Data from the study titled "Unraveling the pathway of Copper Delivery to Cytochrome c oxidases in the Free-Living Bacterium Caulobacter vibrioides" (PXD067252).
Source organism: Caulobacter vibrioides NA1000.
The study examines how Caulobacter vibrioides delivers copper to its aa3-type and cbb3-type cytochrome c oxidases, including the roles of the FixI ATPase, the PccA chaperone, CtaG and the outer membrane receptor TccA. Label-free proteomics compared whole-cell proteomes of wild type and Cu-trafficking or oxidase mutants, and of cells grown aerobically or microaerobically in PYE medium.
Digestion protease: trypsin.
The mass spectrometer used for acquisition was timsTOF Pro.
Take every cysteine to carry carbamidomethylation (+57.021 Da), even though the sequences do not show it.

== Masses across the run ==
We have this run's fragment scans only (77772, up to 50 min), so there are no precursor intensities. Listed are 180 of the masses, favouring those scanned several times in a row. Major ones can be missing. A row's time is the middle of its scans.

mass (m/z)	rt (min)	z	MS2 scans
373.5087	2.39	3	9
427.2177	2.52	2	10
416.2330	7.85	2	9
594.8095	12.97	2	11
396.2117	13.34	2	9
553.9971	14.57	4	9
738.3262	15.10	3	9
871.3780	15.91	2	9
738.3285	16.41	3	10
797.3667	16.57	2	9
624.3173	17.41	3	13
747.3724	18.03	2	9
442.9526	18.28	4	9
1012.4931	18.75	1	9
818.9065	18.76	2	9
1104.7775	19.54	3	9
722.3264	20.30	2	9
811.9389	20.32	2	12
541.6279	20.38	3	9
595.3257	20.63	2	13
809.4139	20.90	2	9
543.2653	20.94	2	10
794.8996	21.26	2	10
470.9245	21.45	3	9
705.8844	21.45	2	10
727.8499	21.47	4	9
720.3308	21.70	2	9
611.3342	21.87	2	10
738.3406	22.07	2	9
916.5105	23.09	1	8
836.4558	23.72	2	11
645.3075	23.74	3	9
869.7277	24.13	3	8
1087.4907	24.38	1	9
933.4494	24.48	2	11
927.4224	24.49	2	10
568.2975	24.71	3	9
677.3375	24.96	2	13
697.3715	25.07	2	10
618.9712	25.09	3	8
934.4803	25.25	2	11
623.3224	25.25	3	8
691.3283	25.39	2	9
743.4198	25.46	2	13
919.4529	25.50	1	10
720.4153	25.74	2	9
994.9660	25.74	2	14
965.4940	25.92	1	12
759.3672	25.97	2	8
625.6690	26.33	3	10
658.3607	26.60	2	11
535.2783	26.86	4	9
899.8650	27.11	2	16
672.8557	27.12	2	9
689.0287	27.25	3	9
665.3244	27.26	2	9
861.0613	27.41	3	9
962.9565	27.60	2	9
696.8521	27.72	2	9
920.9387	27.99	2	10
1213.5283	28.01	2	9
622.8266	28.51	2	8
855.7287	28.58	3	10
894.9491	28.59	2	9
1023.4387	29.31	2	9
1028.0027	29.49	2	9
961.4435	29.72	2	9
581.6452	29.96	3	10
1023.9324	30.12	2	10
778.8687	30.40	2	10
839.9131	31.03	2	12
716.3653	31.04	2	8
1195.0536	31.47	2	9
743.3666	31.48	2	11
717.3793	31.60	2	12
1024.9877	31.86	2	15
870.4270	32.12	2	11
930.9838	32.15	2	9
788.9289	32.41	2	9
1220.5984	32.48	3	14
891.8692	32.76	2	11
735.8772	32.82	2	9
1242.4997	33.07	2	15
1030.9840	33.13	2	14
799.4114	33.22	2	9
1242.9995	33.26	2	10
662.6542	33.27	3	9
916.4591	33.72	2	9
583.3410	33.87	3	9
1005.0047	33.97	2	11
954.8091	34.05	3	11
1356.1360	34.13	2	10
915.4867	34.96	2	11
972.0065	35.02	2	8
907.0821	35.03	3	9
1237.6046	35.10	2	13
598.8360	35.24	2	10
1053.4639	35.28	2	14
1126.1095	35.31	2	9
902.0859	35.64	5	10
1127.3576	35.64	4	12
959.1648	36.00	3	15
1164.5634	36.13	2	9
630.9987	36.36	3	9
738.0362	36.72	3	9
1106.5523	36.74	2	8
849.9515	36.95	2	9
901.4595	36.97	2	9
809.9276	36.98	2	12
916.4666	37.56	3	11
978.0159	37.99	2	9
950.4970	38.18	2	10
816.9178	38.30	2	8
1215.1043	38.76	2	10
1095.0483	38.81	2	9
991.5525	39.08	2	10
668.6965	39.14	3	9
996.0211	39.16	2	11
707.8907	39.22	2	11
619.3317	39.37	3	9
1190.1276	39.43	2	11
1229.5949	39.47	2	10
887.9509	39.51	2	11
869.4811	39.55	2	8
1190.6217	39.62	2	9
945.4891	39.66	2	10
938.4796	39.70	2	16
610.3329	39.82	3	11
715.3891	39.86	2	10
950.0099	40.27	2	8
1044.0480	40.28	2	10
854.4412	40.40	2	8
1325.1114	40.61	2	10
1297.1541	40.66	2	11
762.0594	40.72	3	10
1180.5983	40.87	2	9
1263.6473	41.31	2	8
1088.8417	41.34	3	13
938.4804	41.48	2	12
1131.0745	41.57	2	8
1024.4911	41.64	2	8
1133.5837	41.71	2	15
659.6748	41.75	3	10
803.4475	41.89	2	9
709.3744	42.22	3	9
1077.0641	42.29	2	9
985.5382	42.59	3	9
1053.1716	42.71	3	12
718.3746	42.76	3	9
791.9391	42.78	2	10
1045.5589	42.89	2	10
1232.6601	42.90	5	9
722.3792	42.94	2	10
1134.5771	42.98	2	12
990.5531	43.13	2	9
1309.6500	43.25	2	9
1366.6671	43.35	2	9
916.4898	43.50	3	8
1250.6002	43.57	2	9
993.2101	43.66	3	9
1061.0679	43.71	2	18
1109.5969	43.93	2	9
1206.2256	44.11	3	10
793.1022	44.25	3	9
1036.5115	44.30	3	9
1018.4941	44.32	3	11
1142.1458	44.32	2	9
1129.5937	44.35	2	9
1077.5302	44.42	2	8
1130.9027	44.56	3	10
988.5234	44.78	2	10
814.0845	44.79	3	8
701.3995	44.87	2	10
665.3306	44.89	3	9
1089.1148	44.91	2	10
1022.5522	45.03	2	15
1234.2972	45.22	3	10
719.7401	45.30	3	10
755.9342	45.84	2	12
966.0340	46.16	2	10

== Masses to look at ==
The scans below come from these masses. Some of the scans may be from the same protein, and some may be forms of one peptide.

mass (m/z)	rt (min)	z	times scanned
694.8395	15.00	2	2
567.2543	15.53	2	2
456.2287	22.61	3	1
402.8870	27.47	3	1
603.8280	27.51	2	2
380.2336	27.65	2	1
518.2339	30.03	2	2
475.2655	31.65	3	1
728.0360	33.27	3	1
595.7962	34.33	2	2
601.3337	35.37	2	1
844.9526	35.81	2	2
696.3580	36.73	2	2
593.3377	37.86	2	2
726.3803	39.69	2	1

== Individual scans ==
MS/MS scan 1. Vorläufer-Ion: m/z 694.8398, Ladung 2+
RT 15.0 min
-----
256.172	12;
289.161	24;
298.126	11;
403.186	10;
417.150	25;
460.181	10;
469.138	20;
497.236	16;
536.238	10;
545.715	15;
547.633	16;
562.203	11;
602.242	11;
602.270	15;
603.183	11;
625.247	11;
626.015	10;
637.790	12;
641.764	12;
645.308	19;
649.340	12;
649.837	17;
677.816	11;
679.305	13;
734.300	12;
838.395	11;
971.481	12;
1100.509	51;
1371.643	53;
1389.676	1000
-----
Peaks accounted for:
b2	256.17
y2	289.16
b5	602.27
y11 2+	645.31
b9	971.48
b10	1100.51
Top candidate: VRECGAQGLENR
Confidence: strong
Not ruled out: none found
Source protein: Beta/gamma crystallin family protein (CCNA_01076, A0A0H3C6F3)

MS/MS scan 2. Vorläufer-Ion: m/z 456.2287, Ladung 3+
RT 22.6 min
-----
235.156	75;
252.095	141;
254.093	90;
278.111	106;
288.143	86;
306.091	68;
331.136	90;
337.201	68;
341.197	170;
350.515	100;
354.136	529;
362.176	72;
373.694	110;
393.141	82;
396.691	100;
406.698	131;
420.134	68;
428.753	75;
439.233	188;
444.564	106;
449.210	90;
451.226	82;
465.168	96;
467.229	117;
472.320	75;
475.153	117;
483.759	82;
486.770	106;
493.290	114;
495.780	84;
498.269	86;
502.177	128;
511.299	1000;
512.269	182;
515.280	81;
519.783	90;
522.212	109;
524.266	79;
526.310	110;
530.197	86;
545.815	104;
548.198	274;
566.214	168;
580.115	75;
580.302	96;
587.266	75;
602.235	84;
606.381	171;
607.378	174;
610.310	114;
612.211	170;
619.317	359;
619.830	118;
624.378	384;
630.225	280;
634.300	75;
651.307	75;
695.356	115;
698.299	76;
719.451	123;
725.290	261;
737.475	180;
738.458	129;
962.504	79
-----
Peaks accounted for:
y3	341.20
int(TDHL)	467.23
b4-H2O	475.15
y9-NH3 2+	486.77
y5	511.30
y10 2+	545.82
y11-H2O 2+	610.31
b5-H2O	612.21
y11 2+	619.32
y6	624.38
b5	630.23
b6-H2O	725.29
y7	737.48
b9-CH4SO	962.50
Top candidate: EM[Oxidation]TDHLIGLGHK
Confidence: very strong
Not ruled out: none found
Source protein: SalR-family ligand-binding transcriptional regulator (CCNA_02401, A0A0H3CAD0)

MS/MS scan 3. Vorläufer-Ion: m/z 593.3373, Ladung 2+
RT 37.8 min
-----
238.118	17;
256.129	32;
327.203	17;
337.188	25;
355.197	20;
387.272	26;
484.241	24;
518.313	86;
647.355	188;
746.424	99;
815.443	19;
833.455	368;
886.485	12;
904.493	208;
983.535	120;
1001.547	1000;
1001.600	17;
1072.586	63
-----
Peaks accounted for:
int(PAS-H2O)	238.12
int(PAS)	256.13
int(PASV)	355.20
y3	387.27
int(PASVE)	484.24
y4	518.31
y5	647.36
y6	746.42
y7-H2O	815.44
y7	833.46
y8-H2O	886.49
y8	904.49
y9-H2O	983.54
y9	1001.55
y10	1072.59
Top candidate: LAPASVEMVLR
Confidence: very strong
Not ruled out: none found
Source protein: Uncharacterized protein (CCNA_02395, A0A0H3C9P1)

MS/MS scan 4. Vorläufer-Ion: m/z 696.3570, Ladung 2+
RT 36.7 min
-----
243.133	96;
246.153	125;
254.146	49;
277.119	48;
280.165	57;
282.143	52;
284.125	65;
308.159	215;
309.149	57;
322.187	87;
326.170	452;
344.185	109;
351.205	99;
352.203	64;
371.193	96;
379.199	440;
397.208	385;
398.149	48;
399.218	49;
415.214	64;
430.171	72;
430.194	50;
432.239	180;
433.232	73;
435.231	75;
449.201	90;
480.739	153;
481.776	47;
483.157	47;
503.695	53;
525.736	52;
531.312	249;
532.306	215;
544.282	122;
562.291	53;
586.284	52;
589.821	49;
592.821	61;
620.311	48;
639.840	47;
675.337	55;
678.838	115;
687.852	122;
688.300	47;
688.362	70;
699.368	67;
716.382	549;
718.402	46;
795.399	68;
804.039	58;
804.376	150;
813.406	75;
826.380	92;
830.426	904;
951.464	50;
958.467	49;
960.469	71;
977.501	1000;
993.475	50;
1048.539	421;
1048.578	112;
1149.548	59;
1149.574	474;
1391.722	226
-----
Peaks accounted for:
b2	243.13
y2	246.15
b3-H2O	326.17
b3	344.19
b4-H2O	397.21
b4	415.21
y3	432.24
y8-NH3 2+	480.74
y4	531.31
b5-H2O	544.28
b5	562.29
prec-NH3 2+	687.85
y6-NH3	699.37
y6	716.38
y7-NH3	813.41
y7	830.43
b9	960.47
y8	977.50
y9	1048.54
y10	1149.57
Top candidate: EITAFNGQVWAR
Confidence: very strong
Not ruled out: none found
Source protein: Beta/gamma crystallin family protein (CCNA_01076, A0A0H3C6F3)

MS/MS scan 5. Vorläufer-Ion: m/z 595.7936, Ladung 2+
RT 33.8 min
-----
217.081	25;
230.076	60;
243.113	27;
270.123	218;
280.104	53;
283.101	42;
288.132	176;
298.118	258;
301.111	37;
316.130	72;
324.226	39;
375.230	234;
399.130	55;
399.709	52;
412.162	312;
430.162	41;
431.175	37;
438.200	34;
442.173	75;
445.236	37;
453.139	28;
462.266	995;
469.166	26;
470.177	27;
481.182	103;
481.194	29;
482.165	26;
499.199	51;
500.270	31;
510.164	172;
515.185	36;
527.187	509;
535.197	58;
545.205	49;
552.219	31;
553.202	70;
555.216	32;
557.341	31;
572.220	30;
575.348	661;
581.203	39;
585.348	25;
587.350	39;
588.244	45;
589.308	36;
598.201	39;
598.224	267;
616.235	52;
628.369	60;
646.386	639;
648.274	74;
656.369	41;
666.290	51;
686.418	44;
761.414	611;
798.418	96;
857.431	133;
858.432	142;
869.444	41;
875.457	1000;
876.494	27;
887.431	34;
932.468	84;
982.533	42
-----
Peaks accounted for:
int(ND)	230.08
a2	288.13
b2-H2O	298.12
b2	316.13
y3	375.23
b3-H2O	412.16
y4-NH3	445.24
y4	462.27
b4-H2O	527.19
b4	545.21
y5-H2O	557.34
y5	575.35
a5	588.24
b5-H2O	598.22
b5	616.24
y6	646.39
y7	761.41
y8-NH3	858.43
y8	875.46
Top candidate: EWNDAISSIR
Confidence: very strong
Not ruled out: none found
Source protein: Beta/gamma crystallin family protein (CCNA_01076, A0A0H3C6F3)

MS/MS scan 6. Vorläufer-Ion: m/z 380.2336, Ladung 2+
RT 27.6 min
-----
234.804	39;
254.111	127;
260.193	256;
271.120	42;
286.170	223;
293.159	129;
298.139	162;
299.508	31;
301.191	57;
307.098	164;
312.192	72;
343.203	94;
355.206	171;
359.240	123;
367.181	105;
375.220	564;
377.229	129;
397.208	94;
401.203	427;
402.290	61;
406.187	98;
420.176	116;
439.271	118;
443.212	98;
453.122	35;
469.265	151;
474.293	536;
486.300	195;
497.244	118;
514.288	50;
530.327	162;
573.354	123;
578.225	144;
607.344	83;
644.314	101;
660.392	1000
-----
Peaks accounted for: no ion series assigned
Top candidate: unidentified

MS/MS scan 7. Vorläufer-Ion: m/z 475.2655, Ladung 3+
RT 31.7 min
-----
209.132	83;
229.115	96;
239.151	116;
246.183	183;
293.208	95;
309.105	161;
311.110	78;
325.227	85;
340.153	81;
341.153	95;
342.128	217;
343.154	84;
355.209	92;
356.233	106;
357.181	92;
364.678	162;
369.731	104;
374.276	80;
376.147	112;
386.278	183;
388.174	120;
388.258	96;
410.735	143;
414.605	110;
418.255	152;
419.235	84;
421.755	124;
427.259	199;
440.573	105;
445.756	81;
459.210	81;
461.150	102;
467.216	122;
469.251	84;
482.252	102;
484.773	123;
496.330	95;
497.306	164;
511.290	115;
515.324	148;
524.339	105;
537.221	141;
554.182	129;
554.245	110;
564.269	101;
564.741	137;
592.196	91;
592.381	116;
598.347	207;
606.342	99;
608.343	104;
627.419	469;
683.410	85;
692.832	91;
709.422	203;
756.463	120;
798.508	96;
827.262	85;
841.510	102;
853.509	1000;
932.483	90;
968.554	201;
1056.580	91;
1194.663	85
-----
Peaks accounted for: no ion series assigned
Top candidate: no reliable match

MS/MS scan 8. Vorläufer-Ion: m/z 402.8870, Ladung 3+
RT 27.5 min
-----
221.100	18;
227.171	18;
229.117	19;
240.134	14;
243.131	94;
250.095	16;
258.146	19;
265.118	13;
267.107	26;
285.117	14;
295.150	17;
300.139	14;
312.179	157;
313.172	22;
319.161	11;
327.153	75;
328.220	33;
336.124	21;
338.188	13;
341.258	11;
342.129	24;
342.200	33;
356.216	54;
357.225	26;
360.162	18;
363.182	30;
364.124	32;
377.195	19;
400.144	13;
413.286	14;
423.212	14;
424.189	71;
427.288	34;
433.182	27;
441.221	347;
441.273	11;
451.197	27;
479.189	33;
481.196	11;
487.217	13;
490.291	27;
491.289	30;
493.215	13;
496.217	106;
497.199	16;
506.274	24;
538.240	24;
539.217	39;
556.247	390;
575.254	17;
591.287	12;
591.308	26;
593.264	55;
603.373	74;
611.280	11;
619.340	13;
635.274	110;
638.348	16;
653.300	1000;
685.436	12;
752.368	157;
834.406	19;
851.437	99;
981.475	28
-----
Peaks accounted for:
b2	227.17
int(EV)	229.12
int(EH)	267.11
y2-NH3	295.15
y2	312.18
y5 2+	327.15
a3	328.22
int(PDE)	342.13
int(LEV)	342.20
b3	356.22
y3-H2O	423.21
y3-NH3	424.19
y3	441.22
int(LEVV)	441.27
int(PDEH)	479.19
y4-H2O	538.24
y4-NH3	539.22
y4	556.25
y5	653.30
y6	752.37
y7-NH3	834.41
y7	851.44
Top candidate: ILEVVPDEHR
Confidence: very strong
Not ruled out: none found
Source protein: Uncharacterized protein (CCNA_02395, A0A0H3C9P1)

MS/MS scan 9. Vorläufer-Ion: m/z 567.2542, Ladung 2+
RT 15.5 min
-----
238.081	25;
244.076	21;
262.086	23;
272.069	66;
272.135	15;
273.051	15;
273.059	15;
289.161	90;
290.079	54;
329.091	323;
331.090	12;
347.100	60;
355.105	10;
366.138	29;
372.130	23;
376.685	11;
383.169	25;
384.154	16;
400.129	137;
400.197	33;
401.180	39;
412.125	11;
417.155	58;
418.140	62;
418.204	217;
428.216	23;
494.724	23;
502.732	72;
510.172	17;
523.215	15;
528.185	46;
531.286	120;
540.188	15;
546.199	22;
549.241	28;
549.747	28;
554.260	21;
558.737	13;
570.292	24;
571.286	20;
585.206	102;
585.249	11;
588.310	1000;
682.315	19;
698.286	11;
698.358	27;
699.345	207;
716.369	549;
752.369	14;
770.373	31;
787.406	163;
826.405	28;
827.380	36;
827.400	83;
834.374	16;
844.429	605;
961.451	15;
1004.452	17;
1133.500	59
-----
Peaks accounted for:
a2	262.09
b2-H2O	272.07
y2-NH3	272.14
y2	289.16
b2	290.08
b3-H2O	329.09
b3	347.10
b4-H2O	400.13
y3-H2O	400.20
y3-NH3	401.18
int(CGAQ)	417.16
b4	418.14
y3	418.20
int(QGLE)	428.22
y9 2+	502.73
b5-H2O	528.19
y4	531.29
b5	546.20
prec-NH3 2+	558.74
y5-H2O	570.29
y5-NH3	571.29
b6-H2O	585.21
y5	588.31
b7-H2O	698.29
y6-H2O	698.36
y6-NH3	699.35
y6	716.37
y7-NH3	770.37
y7	787.41
y8-H2O	826.41
y8-NH3	827.40
y8	844.43
y9	1004.45
prec	1133.50
Top candidate: ECGAQGLENR
Confidence: very strong
Not ruled out: none found
Source protein: Beta/gamma crystallin family protein (CCNA_01076, A0A0H3C6F3)

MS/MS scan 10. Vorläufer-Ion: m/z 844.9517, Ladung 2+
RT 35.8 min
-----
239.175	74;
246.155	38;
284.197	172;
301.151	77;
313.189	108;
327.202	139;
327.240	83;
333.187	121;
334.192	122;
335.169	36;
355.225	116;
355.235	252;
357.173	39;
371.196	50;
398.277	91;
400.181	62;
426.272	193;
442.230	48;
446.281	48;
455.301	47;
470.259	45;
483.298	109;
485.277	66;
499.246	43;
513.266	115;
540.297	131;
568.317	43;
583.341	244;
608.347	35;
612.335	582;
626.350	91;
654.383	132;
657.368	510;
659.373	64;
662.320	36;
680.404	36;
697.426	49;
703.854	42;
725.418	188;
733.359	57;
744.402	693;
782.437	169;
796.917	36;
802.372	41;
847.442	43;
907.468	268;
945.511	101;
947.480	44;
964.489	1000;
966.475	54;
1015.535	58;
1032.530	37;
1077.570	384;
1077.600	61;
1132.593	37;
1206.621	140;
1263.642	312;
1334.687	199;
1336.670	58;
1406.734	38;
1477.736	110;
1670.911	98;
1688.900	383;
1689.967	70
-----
Peaks accounted for:
y2	246.16
b3	284.20
int(LAAA)	327.20
a4	327.24
y3	333.19
b4	355.24
int(AGEL)	371.20
a5	398.28
b5	426.27
y4	446.28
a6	455.30
b6	483.30
b7	612.34
y6	657.37
a8	697.43
b8	725.42
y7	744.40
b9	782.44
y8	907.47
b10	945.51
y9	964.49
b11	1032.53
y10	1077.57
y11	1206.62
y12	1263.64
y13	1334.69
prec	1688.90
Top candidate: VLAAAGELGYSPNLSAR
Confidence: very strong
Not ruled out: none found
Source protein: SalR-family ligand-binding transcriptional regulator (CCNA_02401, A0A0H3CAD0)

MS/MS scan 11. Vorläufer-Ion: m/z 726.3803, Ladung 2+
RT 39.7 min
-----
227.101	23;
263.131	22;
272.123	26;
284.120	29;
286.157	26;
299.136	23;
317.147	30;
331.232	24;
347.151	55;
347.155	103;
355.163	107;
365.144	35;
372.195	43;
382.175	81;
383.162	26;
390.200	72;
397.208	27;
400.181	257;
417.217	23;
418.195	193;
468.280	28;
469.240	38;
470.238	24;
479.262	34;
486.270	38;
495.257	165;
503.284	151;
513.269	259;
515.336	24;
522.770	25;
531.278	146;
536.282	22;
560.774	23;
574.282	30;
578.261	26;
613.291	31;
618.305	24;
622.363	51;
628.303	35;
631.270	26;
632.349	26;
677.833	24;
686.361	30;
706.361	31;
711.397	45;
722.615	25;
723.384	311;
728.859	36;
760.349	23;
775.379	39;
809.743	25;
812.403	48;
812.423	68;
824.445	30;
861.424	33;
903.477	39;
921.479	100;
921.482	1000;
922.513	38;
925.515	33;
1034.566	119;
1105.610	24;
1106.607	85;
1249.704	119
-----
Peaks accounted for:
b4	347.16
a5	390.20
b5-H2O	400.18
b5	418.20
y4	479.26
a6	503.28
b6-H2O	513.27
b6	531.28
y12 2+	632.35
y6-NH3	706.36
y6	723.38
y7	824.45
y8-H2O	903.48
y8	921.48
y9	1034.57
y10	1105.61
Top candidate: STGTAIPTPFANFK
Confidence: very strong
Not ruled out: none found
Source protein: PaaI-family thioesterase (CCNA_02188, A0A0H3C978)

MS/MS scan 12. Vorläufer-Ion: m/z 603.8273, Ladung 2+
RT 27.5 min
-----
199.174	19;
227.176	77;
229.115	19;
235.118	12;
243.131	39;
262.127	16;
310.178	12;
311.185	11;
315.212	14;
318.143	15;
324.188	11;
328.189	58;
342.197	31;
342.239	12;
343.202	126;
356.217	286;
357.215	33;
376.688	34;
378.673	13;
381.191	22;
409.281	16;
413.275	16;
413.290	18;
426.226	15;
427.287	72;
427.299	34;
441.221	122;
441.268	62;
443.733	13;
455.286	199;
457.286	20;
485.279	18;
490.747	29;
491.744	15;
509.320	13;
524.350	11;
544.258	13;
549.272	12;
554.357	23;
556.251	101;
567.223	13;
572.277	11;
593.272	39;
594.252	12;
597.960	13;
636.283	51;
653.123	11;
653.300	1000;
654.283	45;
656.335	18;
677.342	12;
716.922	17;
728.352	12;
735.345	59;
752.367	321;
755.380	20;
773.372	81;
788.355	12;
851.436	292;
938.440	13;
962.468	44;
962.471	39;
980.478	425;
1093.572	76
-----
Same neutral mass as scan 8, at another charge and at about the same time. The peaks in common include scan 8's b2, b3, y3, y4, y5, y6 and y7.
Peaks accounted for:
b2	227.18
int(EVV-H2O)	310.18
y5-H2O 2+	318.14
int(EVV)	328.19
b3	356.22
y6 2+	376.69
y7 2+	426.23
y3	441.22
int(LEVV)	441.27
b4	455.29
y8 2+	490.75
b5	554.36
y4	556.25
y5-NH3	636.28
y5	653.30
y6-NH3	735.35
y6	752.37
y7	851.44
y8-H2O	962.47
y8	980.48
y9	1093.57
Top candidate: ILEVVPDEHR
Confidence: very strong
Not ruled out: none found
Source protein: Uncharacterized protein (CCNA_02395, A0A0H3C9P1)

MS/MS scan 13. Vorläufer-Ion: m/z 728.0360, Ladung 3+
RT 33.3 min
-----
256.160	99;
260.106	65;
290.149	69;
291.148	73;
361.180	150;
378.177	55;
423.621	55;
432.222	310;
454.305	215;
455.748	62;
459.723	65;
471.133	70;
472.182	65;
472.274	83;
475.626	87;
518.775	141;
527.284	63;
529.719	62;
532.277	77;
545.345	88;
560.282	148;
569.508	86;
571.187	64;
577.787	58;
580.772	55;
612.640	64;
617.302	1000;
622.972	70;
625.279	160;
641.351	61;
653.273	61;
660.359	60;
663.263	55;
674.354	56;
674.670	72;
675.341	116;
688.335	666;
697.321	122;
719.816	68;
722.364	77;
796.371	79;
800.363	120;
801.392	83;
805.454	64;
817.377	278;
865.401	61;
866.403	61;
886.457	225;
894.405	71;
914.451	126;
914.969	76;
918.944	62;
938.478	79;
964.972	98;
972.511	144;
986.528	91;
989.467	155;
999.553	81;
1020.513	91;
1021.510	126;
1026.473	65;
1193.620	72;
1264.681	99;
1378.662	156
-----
Peaks accounted for:
int(MQ)	260.11
y2	290.15
y3	361.18
y4	432.22
b5	454.31
y9 2+	459.72
y5	560.28
y6	617.30
b13-H2O 2+	674.35
y7	688.34
prec-NH3 3+	722.36
y8-NH3	800.36
y8	817.38
y17 2+	914.45
b19-NH3 2+	938.48
y10	989.47
y19 2+	1020.51
b11	1193.62
b12	1264.68
Top candidate: AALVVMQHETLATEAGQAADR
Confidence: very strong
Not ruled out: none found
Source protein: GntR-family transcriptional regulator (CCNA_01487, A0A0H3C875)

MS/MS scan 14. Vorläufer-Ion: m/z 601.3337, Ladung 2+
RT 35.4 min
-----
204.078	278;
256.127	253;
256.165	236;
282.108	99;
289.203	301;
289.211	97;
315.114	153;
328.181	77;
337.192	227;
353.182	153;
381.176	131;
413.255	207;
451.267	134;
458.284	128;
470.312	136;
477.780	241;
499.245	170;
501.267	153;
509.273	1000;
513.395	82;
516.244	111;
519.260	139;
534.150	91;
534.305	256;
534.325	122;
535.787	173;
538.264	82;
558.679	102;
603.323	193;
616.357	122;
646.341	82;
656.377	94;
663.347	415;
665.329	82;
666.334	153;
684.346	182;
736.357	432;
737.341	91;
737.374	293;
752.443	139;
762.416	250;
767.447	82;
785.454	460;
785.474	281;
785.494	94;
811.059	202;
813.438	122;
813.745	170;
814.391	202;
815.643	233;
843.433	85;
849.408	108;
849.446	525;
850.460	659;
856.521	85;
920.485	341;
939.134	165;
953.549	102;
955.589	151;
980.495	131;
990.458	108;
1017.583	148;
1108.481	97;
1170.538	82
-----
Relative to scan 3, this peptide measures about 15.99 Da heavier. Shifted by that mass: that scan's y4 to 534.31, y5 to 663.35, y6 to 762.42, y7 to 849.45, y8 to 920.49.
Peaks accounted for:
int(PAS)	256.13
y9 2+	509.27
y4	534.31
y10-H2O 2+	535.79
y5	663.35
y6	762.42
y7-CH4SO	785.45
y7	849.45
b9-CH4SO	850.46
y8	920.49
Top candidate: LAPASVEM[Oxidation]VLR
Confidence: very strong
Not ruled out: none found
Source protein: Uncharacterized protein (CCNA_02395, A0A0H3C9P1)

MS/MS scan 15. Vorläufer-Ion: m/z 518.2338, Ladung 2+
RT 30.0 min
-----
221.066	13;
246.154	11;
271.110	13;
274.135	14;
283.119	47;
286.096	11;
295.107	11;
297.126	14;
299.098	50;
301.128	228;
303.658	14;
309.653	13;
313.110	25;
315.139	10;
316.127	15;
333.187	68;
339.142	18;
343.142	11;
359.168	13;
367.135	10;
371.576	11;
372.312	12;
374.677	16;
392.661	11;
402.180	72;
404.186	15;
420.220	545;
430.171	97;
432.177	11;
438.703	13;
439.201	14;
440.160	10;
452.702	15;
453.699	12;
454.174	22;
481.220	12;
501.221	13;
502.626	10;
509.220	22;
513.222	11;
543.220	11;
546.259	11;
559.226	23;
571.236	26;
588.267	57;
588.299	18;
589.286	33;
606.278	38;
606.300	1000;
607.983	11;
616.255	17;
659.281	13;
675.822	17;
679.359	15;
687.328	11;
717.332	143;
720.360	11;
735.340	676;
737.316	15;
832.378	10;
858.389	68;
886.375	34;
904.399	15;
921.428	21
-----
Peaks accounted for:
y2	246.15
b3-H2O	283.12
b3	301.13
y5 2+	303.66
int(WE)	316.13
y3	333.19
y6-H2O 2+	359.17
a4	402.18
y4	420.22
b4	430.17
y7-NH3 2+	452.70
y8-NH3 2+	481.22
int(GWEW)	559.23
y5-H2O	588.30
y5	606.30
b5	616.26
y6-H2O	717.33
y6	735.34
y7-NH3	904.40
y7	921.43
Top candidate: GGWEWSSAR
Confidence: very strong
Not ruled out: none found
Source protein: Beta/gamma crystallin family protein (CCNA_01076, A0A0H3C6F3)

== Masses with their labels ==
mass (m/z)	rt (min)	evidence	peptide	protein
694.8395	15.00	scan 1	VRECGAQGLENR	Beta/gamma crystallin family protein (A0A0H3C6F3)
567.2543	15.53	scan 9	ECGAQGLENR	Beta/gamma crystallin family protein (A0A0H3C6F3)
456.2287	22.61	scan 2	EM[Oxidation]TDHLIGLGHK	SalR-family ligand-binding transcriptional regulator (A0A0H3CAD0)
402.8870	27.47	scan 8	ILEVVPDEHR	Uncharacterized protein (A0A0H3C9P1)
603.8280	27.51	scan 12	ILEVVPDEHR	Uncharacterized protein (A0A0H3C9P1)
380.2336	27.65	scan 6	unknown	-
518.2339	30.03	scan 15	GGWEWSSAR	Beta/gamma crystallin family protein (A0A0H3C6F3)
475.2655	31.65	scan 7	unknown	-
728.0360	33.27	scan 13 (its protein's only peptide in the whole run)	AALVVMQHETLATEAGQAADR	GntR-family transcriptional regulator (A0A0H3C875) (rests on one peptide)
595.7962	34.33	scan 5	EWNDAISSIR	Beta/gamma crystallin family protein (A0A0H3C6F3)
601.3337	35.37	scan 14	LAPASVEM[Oxidation]VLR	Uncharacterized protein (A0A0H3C9P1)
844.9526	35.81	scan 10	VLAAAGELGYSPNLSAR	SalR-family ligand-binding transcriptional regulator (A0A0H3CAD0)
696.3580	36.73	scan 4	EITAFNGQVWAR	Beta/gamma crystallin family protein (A0A0H3C6F3)
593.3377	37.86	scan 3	LAPASVEMVLR	Uncharacterized protein (A0A0H3C9P1)
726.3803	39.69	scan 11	STGTAIPTPFANFK	PaaI-family thioesterase (A0A0H3C978)

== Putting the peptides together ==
- Scans 1, 4, 5, 9 and 15: 5 peptides of Beta/gamma crystallin family protein (CCNA_01076, A0A0H3C6F3). These scans cover residues 49-60, 66-86 and 191-200 of its 203 residues.
- Scans 2 and 10: 2 peptides of SalR-family ligand-binding transcriptional regulator (CCNA_02401, A0A0H3CAD0). These scans cover residues 38-54 and 180-191 of its 350 residues.
- Scans 3, 8, 12 and 14: 2 peptides of Uncharacterized protein (CCNA_02395, A0A0H3C9P1). These scans cover residues 5-15 and 38-47 of its 109 residues.